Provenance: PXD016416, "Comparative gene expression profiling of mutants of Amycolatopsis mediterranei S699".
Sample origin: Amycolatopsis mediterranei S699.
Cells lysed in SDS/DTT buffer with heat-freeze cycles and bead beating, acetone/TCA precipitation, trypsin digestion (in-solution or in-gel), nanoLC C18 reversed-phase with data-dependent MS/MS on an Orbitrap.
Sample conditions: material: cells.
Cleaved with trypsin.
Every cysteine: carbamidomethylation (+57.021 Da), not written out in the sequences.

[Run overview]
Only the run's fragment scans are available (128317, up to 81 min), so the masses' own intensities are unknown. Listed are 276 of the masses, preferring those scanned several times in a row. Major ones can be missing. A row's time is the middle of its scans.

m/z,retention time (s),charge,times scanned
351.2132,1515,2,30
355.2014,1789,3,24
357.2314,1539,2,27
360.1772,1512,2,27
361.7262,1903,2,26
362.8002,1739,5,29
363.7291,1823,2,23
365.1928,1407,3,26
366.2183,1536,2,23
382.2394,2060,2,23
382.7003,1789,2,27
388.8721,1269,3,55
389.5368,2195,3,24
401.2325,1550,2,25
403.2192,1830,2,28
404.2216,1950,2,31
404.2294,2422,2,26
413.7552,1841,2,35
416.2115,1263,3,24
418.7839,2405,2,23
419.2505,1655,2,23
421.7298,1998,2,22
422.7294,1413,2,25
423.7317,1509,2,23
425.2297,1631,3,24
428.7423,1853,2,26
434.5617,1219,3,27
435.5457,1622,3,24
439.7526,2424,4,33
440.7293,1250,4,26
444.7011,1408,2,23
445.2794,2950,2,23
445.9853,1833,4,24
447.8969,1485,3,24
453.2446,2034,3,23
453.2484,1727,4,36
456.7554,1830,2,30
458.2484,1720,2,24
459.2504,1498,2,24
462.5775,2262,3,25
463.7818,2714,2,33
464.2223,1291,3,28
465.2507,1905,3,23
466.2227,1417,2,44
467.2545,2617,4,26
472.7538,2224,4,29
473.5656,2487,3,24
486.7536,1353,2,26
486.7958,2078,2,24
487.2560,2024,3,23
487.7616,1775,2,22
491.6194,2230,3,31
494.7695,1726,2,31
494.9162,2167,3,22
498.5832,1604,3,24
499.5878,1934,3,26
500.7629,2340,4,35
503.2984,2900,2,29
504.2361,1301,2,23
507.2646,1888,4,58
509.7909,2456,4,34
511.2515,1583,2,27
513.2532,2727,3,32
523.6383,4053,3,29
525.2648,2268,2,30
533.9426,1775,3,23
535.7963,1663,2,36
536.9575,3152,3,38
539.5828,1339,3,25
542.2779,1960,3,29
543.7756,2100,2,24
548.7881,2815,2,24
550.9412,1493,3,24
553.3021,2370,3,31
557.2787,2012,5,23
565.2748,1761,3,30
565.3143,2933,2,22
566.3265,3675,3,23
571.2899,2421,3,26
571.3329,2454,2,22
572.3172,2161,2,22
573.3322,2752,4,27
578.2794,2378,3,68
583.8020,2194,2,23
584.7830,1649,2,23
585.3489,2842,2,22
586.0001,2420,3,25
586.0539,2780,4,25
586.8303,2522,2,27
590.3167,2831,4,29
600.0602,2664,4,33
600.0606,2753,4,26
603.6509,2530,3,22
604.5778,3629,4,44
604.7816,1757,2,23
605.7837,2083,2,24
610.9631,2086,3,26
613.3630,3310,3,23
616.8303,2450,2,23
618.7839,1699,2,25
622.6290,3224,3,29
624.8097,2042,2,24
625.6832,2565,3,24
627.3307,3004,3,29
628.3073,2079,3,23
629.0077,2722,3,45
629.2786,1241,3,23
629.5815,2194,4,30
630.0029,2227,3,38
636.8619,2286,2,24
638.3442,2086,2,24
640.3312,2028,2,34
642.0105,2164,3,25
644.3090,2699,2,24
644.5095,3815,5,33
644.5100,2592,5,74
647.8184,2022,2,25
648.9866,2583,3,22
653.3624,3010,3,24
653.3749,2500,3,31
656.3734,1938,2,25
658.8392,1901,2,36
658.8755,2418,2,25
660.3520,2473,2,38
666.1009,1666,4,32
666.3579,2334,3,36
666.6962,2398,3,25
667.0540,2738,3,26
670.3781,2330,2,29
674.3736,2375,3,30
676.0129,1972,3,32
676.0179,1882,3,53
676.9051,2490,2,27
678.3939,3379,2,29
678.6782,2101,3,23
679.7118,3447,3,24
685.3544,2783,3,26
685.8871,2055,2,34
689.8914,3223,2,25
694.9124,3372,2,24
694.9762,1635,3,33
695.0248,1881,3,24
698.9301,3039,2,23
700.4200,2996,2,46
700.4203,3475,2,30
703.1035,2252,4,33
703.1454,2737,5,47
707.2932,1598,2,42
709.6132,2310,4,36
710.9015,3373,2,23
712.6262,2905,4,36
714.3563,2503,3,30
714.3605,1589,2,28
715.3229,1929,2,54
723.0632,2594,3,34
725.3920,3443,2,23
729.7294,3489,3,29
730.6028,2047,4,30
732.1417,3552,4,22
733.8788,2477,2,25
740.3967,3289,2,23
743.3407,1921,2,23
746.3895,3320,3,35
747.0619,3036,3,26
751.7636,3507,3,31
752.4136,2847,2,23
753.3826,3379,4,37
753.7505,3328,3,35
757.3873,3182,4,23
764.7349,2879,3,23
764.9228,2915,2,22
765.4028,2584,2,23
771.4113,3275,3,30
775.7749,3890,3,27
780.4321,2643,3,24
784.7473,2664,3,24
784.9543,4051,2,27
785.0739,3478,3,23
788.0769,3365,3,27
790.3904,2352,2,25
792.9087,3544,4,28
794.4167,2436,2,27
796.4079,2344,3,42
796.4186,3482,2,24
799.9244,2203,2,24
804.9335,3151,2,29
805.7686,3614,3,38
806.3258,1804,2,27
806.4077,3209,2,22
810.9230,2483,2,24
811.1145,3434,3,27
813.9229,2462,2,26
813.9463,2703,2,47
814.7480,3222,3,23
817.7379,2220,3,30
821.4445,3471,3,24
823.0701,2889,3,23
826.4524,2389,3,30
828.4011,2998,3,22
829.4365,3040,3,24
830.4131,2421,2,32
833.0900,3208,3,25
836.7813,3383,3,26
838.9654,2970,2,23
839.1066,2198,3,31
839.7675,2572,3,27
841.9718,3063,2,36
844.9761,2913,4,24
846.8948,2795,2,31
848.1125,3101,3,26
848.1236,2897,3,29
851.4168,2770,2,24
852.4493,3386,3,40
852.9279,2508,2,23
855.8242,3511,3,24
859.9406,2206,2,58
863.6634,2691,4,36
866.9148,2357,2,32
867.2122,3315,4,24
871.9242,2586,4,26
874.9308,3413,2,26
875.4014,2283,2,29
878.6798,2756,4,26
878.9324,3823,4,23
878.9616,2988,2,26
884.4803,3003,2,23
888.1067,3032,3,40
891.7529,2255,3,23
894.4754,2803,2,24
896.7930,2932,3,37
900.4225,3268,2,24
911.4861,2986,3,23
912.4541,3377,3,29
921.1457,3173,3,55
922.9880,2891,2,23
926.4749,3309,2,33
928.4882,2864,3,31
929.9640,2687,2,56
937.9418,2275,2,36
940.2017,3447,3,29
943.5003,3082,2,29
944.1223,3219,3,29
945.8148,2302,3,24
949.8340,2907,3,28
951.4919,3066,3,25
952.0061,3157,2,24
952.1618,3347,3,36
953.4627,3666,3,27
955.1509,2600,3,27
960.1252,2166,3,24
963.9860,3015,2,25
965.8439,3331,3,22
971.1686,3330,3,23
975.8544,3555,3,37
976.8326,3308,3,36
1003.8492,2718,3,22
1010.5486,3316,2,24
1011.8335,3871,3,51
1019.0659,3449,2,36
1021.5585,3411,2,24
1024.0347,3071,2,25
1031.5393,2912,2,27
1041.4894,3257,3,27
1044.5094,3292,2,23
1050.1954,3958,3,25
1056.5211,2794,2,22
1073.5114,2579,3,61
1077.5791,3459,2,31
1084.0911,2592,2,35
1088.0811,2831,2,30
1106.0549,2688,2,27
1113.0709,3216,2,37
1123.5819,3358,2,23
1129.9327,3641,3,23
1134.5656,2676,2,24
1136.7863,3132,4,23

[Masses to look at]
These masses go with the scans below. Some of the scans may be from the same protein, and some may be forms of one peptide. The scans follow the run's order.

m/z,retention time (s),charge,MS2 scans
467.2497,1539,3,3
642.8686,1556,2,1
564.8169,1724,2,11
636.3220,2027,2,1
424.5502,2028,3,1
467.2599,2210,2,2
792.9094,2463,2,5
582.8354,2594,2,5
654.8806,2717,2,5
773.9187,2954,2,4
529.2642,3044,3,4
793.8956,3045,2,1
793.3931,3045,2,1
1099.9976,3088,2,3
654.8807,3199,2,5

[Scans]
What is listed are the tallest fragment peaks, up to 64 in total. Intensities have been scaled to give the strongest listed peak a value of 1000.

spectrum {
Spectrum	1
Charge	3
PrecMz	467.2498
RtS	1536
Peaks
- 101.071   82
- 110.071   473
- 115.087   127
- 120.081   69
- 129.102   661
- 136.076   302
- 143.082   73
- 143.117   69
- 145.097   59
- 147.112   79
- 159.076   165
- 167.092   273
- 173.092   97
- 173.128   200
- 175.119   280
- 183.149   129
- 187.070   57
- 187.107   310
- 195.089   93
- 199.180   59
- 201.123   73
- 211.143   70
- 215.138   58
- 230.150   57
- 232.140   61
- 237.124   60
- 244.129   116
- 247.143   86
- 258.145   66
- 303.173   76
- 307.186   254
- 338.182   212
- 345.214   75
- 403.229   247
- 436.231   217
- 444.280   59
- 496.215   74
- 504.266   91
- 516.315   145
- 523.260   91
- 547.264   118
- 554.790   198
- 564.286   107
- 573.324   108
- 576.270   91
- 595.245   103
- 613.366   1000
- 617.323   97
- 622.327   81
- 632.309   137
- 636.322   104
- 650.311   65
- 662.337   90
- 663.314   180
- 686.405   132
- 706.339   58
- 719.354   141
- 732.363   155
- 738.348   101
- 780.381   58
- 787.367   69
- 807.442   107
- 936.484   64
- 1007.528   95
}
Ranked matches:
  KYTAEGHPIVER | 0.99
Ion assignments: 613.366 y5, 110.071 imm. H, 136.076 imm. Y, 175.119 y1, 307.186 y5++, 403.229 y3, 554.790 y10++, 516.315 y4, 632.309 b6-H2O, 807.442 y7, 636.322 y11++, 1007.528 y9, 576.270 b5-NH3, 504.266 y9++, 787.367 b7, 650.311 b6, 936.484 y8

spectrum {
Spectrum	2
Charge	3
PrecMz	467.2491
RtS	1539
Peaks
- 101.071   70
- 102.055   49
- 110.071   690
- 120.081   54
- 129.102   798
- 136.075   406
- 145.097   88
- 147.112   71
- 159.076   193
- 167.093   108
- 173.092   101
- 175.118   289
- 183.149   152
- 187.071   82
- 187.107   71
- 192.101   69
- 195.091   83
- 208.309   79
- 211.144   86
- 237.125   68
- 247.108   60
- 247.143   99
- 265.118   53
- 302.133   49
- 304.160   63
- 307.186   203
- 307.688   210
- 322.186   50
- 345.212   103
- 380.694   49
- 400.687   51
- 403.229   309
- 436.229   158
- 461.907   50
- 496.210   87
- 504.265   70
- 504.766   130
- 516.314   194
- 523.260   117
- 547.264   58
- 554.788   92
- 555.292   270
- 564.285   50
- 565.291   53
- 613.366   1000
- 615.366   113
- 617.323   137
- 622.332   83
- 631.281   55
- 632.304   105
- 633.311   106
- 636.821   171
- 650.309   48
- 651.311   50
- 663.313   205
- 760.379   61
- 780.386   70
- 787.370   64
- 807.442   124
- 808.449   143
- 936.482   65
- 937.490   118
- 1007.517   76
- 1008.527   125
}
Same precursor as scan 1 and at about the same time. The peaks in common include that scan's y4, y5, y5++, y7, y8, y9, y9++ and y10++.
Ranked matches:
  KYTAEGHPIVER | 0.99
Ion assignments: 613.366 y5, 110.071 imm. H, 136.075 imm. Y, 403.229 y3, 175.118 y1, 307.186 y5++, 516.314 y4, 159.076 int. EG-CO, 183.149 int. PI-CO, 807.442 y7, 632.304 b6-H2O, 173.092 int. TA, 554.788 y10++, 145.097 int. TA-CO, 211.144 int. PI, 187.071 int. EG, 1007.517 y9, 504.265 y9++, 237.125 int. YT-CO, 936.482 y8, 787.370 b7, 304.160 y2, 247.108 int. YT-H2O, 265.118 int. YT, 302.133 int. TAE, 102.055 imm. E, 650.309 b6

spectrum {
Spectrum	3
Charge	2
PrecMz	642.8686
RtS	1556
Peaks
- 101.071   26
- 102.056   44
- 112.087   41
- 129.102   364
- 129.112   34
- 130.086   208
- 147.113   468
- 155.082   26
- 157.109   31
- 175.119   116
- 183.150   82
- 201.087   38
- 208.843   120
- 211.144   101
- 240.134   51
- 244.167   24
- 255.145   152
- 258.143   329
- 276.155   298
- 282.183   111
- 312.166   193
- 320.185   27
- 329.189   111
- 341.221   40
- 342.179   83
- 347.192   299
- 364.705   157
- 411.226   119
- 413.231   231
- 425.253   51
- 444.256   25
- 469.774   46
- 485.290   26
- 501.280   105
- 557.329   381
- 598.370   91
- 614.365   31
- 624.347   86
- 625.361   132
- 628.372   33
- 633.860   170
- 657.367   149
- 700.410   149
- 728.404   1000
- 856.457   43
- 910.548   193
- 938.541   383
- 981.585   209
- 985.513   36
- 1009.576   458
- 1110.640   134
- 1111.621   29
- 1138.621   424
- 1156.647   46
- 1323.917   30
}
Ranked matches:
  RTVQTAAPLAEK | 0.99
Ion assignments: 728.404 b7, 147.113 y1, 1009.576 b10, 1138.621 b11, 938.541 b9, 557.329 y5, 129.102 y1-H2O, 258.143 y2-H2O, 347.192 y3, 276.155 y2, 413.231 b8++, 981.585 a10, 130.086 y1-NH3, 910.548 a9, 633.860 parent-H2O++, 364.705 b7++, 657.367 b6, 700.410 a7, 411.226 int. PLAE, 282.183 int. APL, 329.189 b6++, 211.144 int. PL, 183.150 int. PL-CO, 240.134 int. AAP, 469.774 b9++, 102.056 imm. E, 112.087 imm. R-NH3, 201.087 int. AE, 129.112 a1, 320.185 b6-H2O++, 101.071 imm. Q

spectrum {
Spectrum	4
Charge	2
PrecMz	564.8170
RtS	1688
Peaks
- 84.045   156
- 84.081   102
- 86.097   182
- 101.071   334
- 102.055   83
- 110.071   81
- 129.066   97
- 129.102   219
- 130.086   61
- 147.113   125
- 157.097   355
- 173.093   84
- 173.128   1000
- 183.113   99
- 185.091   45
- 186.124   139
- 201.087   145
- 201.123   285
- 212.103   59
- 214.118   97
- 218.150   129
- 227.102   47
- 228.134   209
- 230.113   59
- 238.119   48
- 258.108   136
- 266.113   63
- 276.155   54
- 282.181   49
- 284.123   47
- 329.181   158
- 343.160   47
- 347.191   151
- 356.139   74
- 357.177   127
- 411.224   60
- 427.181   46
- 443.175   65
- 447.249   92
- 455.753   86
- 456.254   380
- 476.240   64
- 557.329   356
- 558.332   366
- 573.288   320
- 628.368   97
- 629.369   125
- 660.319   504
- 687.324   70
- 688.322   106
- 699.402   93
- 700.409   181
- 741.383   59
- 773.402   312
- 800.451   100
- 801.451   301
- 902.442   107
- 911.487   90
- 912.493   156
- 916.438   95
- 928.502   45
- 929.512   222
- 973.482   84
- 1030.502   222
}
Relative to scan 3, this peptide measures about 156.10 Da lighter. Shared peaks include scan 3's y1, y2, y3 and y5.
Ranked matches:
  TVQTAAPLAEK | 0.99
Ion assignments: 173.128 a2, 557.329 y5, 101.071 imm. Q, 201.123 b2, 129.102 y1-H2O, 86.097 imm. L/I, 329.181 b3, 84.045 imm. E-H2O, 347.191 y3, 147.113 y1, 84.081 imm. K-NH3, 800.451 y8, 183.113 b2-H2O, 628.368 y6, 699.402 y7, 911.487 y9-NH3, 455.753 y9-H2O++, 102.055 imm. E, 130.086 y1-NH3, 411.224 int. PLAE, 276.155 y2, 282.181 int. APL, 928.502 y9
Apparently also in the isolation window: VGAEISPEEAK (2+), giving 157.097 b2, 218.150 y2, 228.134 b3, 357.177 b4, 573.288 y5, 660.319 y6, 773.402 y7, 902.442 y8, 973.482 y9, 1030.502 y10

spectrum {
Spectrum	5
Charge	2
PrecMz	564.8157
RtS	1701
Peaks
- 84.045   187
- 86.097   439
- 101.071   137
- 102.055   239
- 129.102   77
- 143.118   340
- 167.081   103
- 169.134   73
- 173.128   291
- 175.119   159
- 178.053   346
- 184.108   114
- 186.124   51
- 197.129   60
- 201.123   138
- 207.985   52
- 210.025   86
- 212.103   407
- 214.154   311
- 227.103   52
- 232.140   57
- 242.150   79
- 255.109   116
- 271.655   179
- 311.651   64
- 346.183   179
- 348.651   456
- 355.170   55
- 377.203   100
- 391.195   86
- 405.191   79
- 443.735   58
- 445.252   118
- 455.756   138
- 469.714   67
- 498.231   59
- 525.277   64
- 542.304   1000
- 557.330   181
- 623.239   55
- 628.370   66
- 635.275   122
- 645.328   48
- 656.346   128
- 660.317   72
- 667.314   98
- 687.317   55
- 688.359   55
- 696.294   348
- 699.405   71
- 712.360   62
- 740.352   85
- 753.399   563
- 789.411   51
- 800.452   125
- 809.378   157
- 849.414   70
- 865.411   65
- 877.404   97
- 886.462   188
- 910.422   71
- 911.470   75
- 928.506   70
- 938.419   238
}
Same precursor as scan 4 and at about the same time. Shared peaks include that scan's b2, y5, y6, y7, y8 and y9.
Ranked matches:
  TVQTAAPLAEK | 0.99
Ion assignments: 86.097 imm. L/I, 173.128 a2, 102.055 imm. E, 84.045 imm. E-H2O, 557.330 y5, 455.756 y9-H2O++, 201.123 b2, 101.071 imm. Q, 800.452 y8, 129.102 y1-H2O, 699.405 y7, 928.506 y9, 628.370 y6

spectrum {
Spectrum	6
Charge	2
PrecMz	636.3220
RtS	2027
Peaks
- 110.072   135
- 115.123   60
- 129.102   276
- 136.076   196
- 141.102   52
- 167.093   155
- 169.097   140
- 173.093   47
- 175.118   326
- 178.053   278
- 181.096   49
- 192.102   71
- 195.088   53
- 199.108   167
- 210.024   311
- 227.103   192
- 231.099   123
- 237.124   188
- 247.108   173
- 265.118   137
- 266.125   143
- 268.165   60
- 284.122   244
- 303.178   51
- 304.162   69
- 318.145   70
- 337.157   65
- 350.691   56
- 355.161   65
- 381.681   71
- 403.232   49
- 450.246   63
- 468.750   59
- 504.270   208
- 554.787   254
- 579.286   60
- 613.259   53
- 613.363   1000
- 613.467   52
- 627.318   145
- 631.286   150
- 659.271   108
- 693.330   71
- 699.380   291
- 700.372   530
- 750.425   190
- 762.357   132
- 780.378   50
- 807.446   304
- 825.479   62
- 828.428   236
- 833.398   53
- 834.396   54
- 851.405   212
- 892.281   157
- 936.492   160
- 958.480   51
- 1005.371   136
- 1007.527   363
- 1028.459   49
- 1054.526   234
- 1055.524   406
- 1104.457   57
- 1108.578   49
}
Relative to scan 2, this peptide measures about 128.10 Da lighter. Shared peaks include scan 2's y2, y3, y5, y7, y8, y9, y9++ and y10++. Moved by the same mass: scan 2's b7 to 659.271 (b6 here).
Ranked matches:
  YTAEGHPIVER | 0.99
Ion assignments: 613.363 y5, 1007.527 y9, 175.118 y1, 807.446 y7, 554.787 y10++, 851.405 b8-H2O, 504.270 y9++, 136.076 imm. Y, 750.425 y6, 237.124 a2, 247.108 b2-H2O, 936.492 y8, 167.093 int. GH-CO, 631.286 a6, 627.318 parent-H2O++, 265.118 b2, 110.072 imm. H, 659.271 b6, 318.145 b3-H2O, 304.162 y2, 468.750 y8++, 195.088 int. GH, 1108.578 y10, 403.232 y3, 173.093 int. TA

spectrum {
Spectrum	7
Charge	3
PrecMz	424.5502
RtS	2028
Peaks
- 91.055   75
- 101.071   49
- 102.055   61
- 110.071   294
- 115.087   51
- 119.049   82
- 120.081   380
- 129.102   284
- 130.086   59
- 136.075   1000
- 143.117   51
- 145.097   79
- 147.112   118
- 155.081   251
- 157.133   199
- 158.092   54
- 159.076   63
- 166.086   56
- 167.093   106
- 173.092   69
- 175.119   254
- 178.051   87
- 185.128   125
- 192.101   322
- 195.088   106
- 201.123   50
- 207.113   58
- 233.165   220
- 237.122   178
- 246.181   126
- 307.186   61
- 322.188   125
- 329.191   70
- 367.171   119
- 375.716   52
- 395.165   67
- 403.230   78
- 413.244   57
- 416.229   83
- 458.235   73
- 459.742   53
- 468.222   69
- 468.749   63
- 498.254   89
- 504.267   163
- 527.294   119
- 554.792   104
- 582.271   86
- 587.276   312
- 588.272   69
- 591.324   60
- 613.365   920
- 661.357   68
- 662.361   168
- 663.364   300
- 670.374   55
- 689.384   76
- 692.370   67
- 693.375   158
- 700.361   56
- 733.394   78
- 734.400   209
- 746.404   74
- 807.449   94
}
Same neutral mass as scan 6, in a different charge state and at about the same time. Shared peaks include that scan's y1, y3, y5, y7, y8++, y9++ and y10++.
Ranked matches:
  YTAEGHPIVER | 0.99
Ion assignments: 136.075 imm. Y, 613.365 y5, 110.071 imm. H, 175.119 y1, 237.122 a2, 504.267 y9++, 554.792 y10++, 807.449 y7, 733.394 y6-NH3, 403.230 y3, 395.165 int. AEGH, 468.749 y8++, 102.055 imm. E, 307.186 y5++, 158.092 y1-NH3, 459.742 y8-H2O++, 375.716 y6++

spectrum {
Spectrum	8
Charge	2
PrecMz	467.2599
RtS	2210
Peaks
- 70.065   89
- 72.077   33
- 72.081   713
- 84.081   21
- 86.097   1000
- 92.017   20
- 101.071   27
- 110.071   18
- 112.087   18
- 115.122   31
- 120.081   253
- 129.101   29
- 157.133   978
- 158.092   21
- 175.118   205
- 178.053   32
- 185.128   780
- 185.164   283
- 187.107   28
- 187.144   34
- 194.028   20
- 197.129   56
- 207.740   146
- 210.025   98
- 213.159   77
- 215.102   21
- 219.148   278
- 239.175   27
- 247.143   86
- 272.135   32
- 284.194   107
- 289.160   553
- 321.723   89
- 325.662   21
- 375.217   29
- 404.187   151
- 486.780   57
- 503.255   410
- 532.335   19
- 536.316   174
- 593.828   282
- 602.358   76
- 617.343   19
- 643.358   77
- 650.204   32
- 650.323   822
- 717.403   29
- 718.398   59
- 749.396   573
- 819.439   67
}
Ranked matches:
  ALVFVDNR | 0.99
Ion assignments: 86.097 imm. L/I, 157.133 a2, 650.323 y5, 185.128 b2, 72.081 imm. V, 749.396 y6, 289.160 y2, 503.255 y4, 185.164 int. LV-CO, 219.148 int. VF-CO, 120.081 imm. F, 175.118 y1, 404.187 y3, 284.194 b3, 247.143 int. VF, 213.159 int. LV, 272.135 y2-NH3, 187.107 int. VD-CO, 215.102 int. VD, 325.662 y5++, 158.092 y1-NH3, 112.087 imm. R-NH3

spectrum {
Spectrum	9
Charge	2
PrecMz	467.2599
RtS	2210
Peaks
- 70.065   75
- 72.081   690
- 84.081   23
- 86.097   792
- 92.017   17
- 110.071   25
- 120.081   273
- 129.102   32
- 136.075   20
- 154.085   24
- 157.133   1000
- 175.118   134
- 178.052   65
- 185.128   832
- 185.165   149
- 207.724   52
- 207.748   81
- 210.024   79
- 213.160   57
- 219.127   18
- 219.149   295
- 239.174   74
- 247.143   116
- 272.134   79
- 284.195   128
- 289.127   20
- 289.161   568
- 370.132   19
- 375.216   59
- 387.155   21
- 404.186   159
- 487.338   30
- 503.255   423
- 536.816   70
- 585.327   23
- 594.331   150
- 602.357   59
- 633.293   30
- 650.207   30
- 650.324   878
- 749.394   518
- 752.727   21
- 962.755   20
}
Same precursor as scan 8 and at about the same time. Shared peaks include that scan's b2, b3, y1, y2, y3, y4, y5 and y6.
Ranked matches:
  ALVFVDNR | 0.99
Ion assignments: 157.133 a2, 650.324 y5, 185.128 b2, 86.097 imm. L/I, 72.081 imm. V, 289.161 y2, 749.394 y6, 503.255 y4, 219.149 int. VF-CO, 120.081 imm. F, 404.186 y3, 185.165 int. LV-CO, 175.118 y1, 284.195 b3, 247.143 int. VF, 272.134 y2-NH3, 213.160 int. LV, 633.293 y5-NH3

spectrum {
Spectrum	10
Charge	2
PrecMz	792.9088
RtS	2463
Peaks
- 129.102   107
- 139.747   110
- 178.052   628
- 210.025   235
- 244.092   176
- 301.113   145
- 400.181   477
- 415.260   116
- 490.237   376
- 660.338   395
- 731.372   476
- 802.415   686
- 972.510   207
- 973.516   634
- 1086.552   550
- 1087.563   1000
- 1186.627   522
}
Ranked matches:
  GVDGAVNGLAAGLGGGSGR | 0.90
Ion assignments: 802.415 y10, 1086.552 y13, 400.181 b5, 731.372 y9, 660.338 y8, 490.237 y6, 972.510 y12, 244.092 int. DGA, 129.102 a2

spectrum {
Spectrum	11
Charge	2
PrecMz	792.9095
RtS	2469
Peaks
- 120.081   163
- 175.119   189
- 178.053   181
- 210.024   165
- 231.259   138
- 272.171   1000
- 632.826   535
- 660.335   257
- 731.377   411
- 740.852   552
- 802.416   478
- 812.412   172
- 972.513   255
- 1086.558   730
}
Same precursor as scan 10 and at about the same time. Recurring here: that scan's y8, y9, y10, y12 and y13.
Ranked matches:
  GVDGAVNGLAAGLGGGSGR | 0.90
Ion assignments: 1086.558 y13, 802.416 y10, 731.377 y9, 660.335 y8, 972.513 y12, 175.119 y1

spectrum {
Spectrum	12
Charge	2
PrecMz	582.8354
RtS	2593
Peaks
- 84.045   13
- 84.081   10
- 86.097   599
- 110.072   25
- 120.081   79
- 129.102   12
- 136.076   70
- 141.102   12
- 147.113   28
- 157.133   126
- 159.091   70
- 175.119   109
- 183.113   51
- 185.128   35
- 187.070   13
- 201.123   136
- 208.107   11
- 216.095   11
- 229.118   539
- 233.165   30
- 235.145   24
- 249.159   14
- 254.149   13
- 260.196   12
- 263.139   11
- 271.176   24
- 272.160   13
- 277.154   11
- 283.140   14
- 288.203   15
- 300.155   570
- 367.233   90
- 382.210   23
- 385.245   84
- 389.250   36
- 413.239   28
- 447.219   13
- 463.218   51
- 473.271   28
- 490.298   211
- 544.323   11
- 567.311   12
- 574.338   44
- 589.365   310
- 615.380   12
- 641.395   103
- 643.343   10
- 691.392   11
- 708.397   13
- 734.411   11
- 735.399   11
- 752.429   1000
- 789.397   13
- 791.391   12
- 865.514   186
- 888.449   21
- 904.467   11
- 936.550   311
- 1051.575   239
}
Ranked matches:
  IDAIYVTTLR | 0.99
Ion assignments: 752.429 y6, 86.097 imm. L/I, 300.155 b3, 229.118 b2, 936.550 y8, 589.365 y5, 1051.575 y9, 490.298 y4, 865.514 y7, 201.123 a2, 157.133 int. AI-CO, 175.119 y1, 385.245 a4, 136.076 imm. Y, 463.218 int. DAIY, 389.250 y3, 185.128 int. AI, 473.271 y4-NH3, 413.239 b4, 271.176 y2-NH3, 235.145 int. YV-CO, 288.203 y2, 249.159 int. IY-CO, 272.160 a3, 187.070 int. DA, 735.399 y6-NH3, 277.154 int. IY, 263.139 int. YV, 734.411 y6-H2O

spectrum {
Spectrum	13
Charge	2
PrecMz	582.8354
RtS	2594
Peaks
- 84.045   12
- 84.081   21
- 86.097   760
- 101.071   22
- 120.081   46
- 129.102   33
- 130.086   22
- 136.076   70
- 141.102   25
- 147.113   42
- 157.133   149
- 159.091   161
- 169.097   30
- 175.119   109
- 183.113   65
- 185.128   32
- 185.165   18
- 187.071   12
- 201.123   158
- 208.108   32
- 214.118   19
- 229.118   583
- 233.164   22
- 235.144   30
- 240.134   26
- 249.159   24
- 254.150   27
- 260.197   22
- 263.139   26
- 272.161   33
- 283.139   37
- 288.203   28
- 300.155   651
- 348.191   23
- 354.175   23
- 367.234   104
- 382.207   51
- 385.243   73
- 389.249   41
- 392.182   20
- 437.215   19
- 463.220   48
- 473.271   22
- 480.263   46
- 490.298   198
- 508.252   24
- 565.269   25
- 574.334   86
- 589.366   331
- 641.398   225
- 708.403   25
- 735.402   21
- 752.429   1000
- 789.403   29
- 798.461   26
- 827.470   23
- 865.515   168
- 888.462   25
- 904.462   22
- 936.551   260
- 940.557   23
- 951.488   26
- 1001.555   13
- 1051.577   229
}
The same precursor as scan 12 and at about the same time. The peaks in common include that scan's y2, y3, y4, y5, y6, y7, y8 and y9.
Ranked matches:
  IDAIYVTTLR | 0.99
Ion assignments: 752.429 y6, 86.097 imm. L/I, 300.155 b3, 229.118 b2, 589.366 y5, 936.551 y8, 1051.577 y9, 490.298 y4, 865.515 y7, 201.123 a2, 157.133 int. AI-CO, 175.119 y1, 136.076 imm. Y, 463.220 int. DAIY, 389.249 y3, 272.161 a3, 185.128 int. AI, 235.144 int. YV-CO, 288.203 y2, 263.139 int. YV, 348.191 int. AIY, 473.271 y4-NH3, 735.402 y6-NH3, 187.071 int. DA

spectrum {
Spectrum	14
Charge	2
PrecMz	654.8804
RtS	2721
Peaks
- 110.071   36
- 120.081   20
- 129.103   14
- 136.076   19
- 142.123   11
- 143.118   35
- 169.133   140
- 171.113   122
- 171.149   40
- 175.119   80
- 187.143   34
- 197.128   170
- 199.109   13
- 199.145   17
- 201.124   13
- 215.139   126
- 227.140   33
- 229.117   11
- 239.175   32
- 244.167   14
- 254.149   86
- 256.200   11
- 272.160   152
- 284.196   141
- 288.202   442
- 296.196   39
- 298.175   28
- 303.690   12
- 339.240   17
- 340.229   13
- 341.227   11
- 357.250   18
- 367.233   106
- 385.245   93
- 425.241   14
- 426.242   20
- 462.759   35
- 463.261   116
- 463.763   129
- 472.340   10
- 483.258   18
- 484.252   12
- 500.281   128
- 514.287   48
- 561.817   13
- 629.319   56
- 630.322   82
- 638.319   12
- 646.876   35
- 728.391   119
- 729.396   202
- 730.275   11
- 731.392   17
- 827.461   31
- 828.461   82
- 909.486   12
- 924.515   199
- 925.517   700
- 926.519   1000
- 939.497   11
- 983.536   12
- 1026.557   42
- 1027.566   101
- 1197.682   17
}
Ranked matches:
  LGLTPVVEPDLR | 0.99
Ion assignments: 288.202 y2, 924.515 y8, 272.160 int. GLT, 284.196 b3, 500.281 y4, 171.113 b2, 728.391 y6, 367.233 b4-H2O, 385.245 b4, 254.149 int. GLT-H2O, 175.119 y1, 629.319 y5, 296.196 int. PVV, 462.759 y8++, 143.118 a2, 827.461 y7, 298.175 int. TPV, 357.250 a4, 483.258 y4-NH3, 425.241 int. PVVE, 256.200 a3

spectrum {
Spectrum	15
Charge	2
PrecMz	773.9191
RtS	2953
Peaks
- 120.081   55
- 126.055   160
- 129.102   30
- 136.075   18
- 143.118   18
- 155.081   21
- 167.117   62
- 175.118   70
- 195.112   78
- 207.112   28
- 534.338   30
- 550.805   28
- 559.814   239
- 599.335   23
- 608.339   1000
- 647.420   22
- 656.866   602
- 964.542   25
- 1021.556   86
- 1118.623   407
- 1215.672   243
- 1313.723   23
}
Ranked matches:
  FSPPPGSTEIFLVR | 0.99
Ion assignments: 608.339 y11++, 656.866 y12++, 1118.623 y10, 1215.672 y11, 559.814 y10++, 1021.556 y9, 195.112 int. PP, 175.118 y1, 167.117 int. PP-CO, 120.081 imm. F, 534.338 y4, 550.805 y10-H2O++, 207.112 a2, 964.542 y8, 599.335 y11-H2O++, 647.420 y5, 155.081 int. PG

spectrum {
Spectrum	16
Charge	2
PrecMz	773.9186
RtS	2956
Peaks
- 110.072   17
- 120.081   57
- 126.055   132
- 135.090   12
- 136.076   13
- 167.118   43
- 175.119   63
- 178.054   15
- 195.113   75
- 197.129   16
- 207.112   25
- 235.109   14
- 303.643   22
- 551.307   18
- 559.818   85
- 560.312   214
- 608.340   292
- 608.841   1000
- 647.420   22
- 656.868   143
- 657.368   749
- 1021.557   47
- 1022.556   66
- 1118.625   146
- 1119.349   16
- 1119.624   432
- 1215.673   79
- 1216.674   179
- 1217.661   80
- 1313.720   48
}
Same precursor as scan 15 and at about the same time. The peaks in common include that scan's y1, y5, y9, y10, y10++, y11, y11++ and y12++.
Ranked matches:
  FSPPPGSTEIFLVR | 0.90
Ion assignments: 608.340 y11++, 1118.625 y10, 656.868 y12++, 559.818 y10++, 1215.673 y11, 175.119 y1, 120.081 imm. F, 1021.557 y9, 207.112 a2, 647.420 y5, 551.307 y10-NH3++, 235.109 b2

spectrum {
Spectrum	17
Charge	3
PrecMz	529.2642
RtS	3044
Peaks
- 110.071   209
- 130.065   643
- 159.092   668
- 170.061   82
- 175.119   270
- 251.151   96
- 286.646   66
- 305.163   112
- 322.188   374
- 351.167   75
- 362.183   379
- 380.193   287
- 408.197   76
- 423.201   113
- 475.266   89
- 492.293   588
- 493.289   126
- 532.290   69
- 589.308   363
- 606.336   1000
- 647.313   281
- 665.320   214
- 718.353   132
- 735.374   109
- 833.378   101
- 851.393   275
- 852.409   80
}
Ranked matches:
  EIHLGDWENGLFR | 0.99
Ion assignments: 606.336 y5, 159.092 imm. W, 492.293 y4, 362.183 b3-H2O, 322.188 y2, 589.308 y5-NH3, 380.193 b3, 647.313 b6-H2O, 175.119 y1, 665.320 b6, 110.071 imm. H, 718.353 y6-NH3, 423.201 int. HLGD, 305.163 y2-NH3, 735.374 y6, 251.151 int. IH, 475.266 b4-H2O, 532.290 b5-H2O

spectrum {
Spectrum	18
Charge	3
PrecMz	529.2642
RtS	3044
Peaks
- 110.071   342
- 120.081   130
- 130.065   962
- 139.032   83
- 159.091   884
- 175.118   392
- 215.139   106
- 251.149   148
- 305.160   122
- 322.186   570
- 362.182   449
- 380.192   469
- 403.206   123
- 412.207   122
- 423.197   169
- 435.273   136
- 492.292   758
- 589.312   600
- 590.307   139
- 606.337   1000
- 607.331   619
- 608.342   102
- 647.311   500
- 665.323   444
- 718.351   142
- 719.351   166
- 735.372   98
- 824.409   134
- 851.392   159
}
The same precursor as scan 17 and at about the same time. The peaks in common include that scan's b3, b6, y1, y2, y4, y5 and y6.
Ranked matches:
  EIHLGDWENGLFR | 0.99
Ion assignments: 606.337 y5, 159.091 imm. W, 492.292 y4, 589.312 y5-NH3, 322.186 y2, 647.311 b6-H2O, 380.192 b3, 362.182 b3-H2O, 665.323 b6, 175.118 y1, 110.071 imm. H, 423.197 int. HLGD, 851.392 b7, 251.149 int. IH, 718.351 y6-NH3, 435.273 y3, 120.081 imm. F, 305.160 y2-NH3, 215.139 a2, 735.372 y6

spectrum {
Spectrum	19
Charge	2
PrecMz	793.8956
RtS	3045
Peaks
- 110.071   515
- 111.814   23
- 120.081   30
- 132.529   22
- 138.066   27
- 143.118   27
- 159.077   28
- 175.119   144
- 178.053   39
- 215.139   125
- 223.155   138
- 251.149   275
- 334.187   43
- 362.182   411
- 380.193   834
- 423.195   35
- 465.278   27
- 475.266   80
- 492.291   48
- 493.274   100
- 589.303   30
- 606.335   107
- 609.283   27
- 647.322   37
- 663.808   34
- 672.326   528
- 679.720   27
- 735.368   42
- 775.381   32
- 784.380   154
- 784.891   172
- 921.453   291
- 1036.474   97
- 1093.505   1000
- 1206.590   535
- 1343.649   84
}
Ranked matches:
  EIHLGDWENGLFR via the M+1 peak | 0.99
Ion assignments: 1093.505 y9, 380.193 b3, 1206.590 y10, 672.326 y11++, 110.071 imm. H, 362.182 b3-H2O, 921.453 y7, 251.149 int. IH, 784.380 parent-H2O++, 175.119 y1, 223.155 int. IH-CO, 215.139 a2, 606.335 y5, 493.274 b4, 1036.474 y8, 1343.649 y11, 475.266 b4-H2O, 492.291 y4, 735.368 y6, 647.322 b6-H2O, 423.195 int. HLGD, 663.808 y11-NH3++, 120.081 imm. F, 589.303 y5-NH3, 465.278 a4

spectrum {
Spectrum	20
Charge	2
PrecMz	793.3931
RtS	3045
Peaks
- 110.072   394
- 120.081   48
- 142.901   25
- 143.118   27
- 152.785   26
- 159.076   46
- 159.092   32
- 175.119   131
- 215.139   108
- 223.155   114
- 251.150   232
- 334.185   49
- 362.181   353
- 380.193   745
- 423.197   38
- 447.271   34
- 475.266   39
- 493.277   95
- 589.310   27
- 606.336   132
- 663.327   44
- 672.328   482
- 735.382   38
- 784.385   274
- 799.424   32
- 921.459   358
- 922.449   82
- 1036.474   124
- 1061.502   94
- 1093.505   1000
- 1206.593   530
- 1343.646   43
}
Same neutral mass as scan 17, at another charge and at about the same time. Recurring here: that scan's b3, y1, y5 and y6.
Ranked matches:
  EIHLGDWENGLFR | 0.99
Ion assignments: 1093.505 y9, 380.193 b3, 1206.593 y10, 672.328 y11++, 110.072 imm. H, 921.459 y7, 362.181 b3-H2O, 784.385 parent-H2O++, 251.150 int. IH, 606.336 y5, 175.119 y1, 223.155 int. IH-CO, 215.139 a2, 493.277 b4, 120.081 imm. F, 663.327 y11-H2O++, 1343.646 y11, 475.266 b4-H2O, 735.382 y6, 423.197 int. HLGD, 159.092 imm. W, 589.310 y5-NH3

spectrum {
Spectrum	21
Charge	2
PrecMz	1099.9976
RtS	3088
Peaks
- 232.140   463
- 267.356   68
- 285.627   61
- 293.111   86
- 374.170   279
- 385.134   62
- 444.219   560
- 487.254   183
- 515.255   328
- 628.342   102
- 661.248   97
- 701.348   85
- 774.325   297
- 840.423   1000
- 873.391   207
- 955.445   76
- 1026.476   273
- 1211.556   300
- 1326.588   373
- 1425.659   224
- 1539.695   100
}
Ranked matches:
  GDDPFELVDGQADPDLAPDGR | 0.99
Ion assignments: 840.423 y8, 444.219 y4, 232.140 y2, 1326.588 y13, 515.255 y5, 1211.556 y12, 774.325 b7, 374.170 int. PFE, 1026.476 y10, 1425.659 y14, 873.391 b8, 487.254 int. PFEL, 628.342 y6, 661.248 b6, 701.348 int. PFELVD, 955.445 y9, 385.134 b4

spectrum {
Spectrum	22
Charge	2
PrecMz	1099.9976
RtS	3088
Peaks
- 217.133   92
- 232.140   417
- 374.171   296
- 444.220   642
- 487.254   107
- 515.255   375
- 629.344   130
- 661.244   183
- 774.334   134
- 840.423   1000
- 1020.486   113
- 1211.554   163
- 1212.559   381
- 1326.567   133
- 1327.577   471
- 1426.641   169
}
The same precursor as scan 21 and at about the same time. The peaks in common include that scan's b6, b7, y2, y4, y5, y8, y12 and y13.
Ranked matches:
  GDDPFELVDGQADPDLAPDGR | 0.90
Ion assignments: 840.423 y8, 444.220 y4, 232.140 y2, 515.255 y5, 374.171 int. PFE, 661.244 b6, 1211.554 y12, 774.334 b7, 1326.567 y13, 487.254 int. PFEL

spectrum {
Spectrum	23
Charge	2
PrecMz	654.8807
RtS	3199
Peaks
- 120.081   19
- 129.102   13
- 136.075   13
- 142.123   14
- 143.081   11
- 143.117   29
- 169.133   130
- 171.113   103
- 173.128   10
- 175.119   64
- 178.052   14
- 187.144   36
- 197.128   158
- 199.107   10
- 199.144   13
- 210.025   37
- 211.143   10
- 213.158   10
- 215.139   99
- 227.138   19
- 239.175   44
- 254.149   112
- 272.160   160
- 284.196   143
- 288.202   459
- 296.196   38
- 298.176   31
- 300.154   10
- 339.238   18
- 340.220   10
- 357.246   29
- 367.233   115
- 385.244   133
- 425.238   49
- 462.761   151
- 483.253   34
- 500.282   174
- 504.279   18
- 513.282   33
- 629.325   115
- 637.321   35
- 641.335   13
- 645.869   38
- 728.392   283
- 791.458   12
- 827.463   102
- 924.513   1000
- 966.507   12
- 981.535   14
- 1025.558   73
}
The same precursor as scan 14, but 8 min later. Recurring here: scan 14's y1, y2, y4, y5, y6, y7, y8 and y8++.
Ranked matches:
  LGLTPVVEPDLR | 0.99
Ion assignments: 924.513 y8, 288.202 y2, 728.392 y6, 500.282 y4, 272.160 int. GLT, 197.128 int. PV, 462.761 y8++, 284.196 b3, 385.244 b4, 169.133 int. PV-CO, 629.325 y5, 367.233 b4-H2O, 254.149 int. GLT-H2O, 171.113 b2, 827.463 y7, 215.139 int. LT, 1025.558 y9, 175.119 y1, 425.238 int. PVVE, 645.869 parent-H2O++, 296.196 int. PVV, 187.144 int. LT-CO, 637.321 int. PVVEPD, 483.253 y4-NH3, 513.282 y9++, 298.176 int. TPV, 143.117 a2, 357.246 a4, 504.279 y9-H2O++, 199.144 int. VV, 791.458 b8-H2O, 199.107 int. TP

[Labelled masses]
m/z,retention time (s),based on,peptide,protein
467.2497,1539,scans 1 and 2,KYTAEGHPIVER,Phosphoglycerate mutase (A0A9R0P1P7)
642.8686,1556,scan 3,RTVQTAAPLAEK,Phosphoglycerate mutase (A0A9R0P1P7)
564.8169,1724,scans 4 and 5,TVQTAAPLAEK,Phosphoglycerate mutase (A0A9R0P1P7)
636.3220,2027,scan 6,YTAEGHPIVER,Phosphoglycerate mutase (A0A9R0P1P7)
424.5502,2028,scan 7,YTAEGHPIVER,Phosphoglycerate mutase (A0A9R0P1P7)
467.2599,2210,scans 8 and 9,ALVFVDNR,NADH:ubiquinone oxidoreductase subunit L (A0A9R0NR22)
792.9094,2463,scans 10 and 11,GVDGAVNGLAAGLGGGSGR,NADH:ubiquinone oxidoreductase subunit L (A0A9R0NR22)
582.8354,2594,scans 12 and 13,IDAIYVTTLR,Phosphoglycerate mutase (A0A9R0P1P7)
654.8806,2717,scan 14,LGLTPVVEPDLR,Phosphoglycerate mutase (A0A9R0P1P7)
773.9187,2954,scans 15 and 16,FSPPPGSTEIFLVR,Phosphoglycerate mutase (A0A9R0P1P7)
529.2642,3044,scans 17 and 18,EIHLGDWENGLFR,Phosphoglycerate mutase (A0A9R0P1P7)
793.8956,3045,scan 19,EIHLGDWENGLFR via the M+1 peak,Phosphoglycerate mutase (A0A9R0P1P7)
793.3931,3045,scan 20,EIHLGDWENGLFR,Phosphoglycerate mutase (A0A9R0P1P7)
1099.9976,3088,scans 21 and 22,GDDPFELVDGQADPDLAPDGR,Phosphoglycerate mutase (A0A9R0P1P7)
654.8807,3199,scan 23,LGLTPVVEPDLR,Phosphoglycerate mutase (A0A9R0P1P7)

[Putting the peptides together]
- Scans 1, 2, 3, 4, 5, 6, 7, 12, 13, 14, 15, 16, 17, 18, 19, 20, 21, 22 and 23: 9 peptides of Phosphoglycerate mutase (RAM_31260, A0A9R0P1P7). These scans cover residues 15-28, 37-57 and 72-130 of its 228 residues.
- Scans 8, 9, 10 and 11: 2 peptides of NADH:ubiquinone oxidoreductase subunit L (RAM_02720, A0A9R0NR22). These scans cover residues 574-600 of its 633 residues.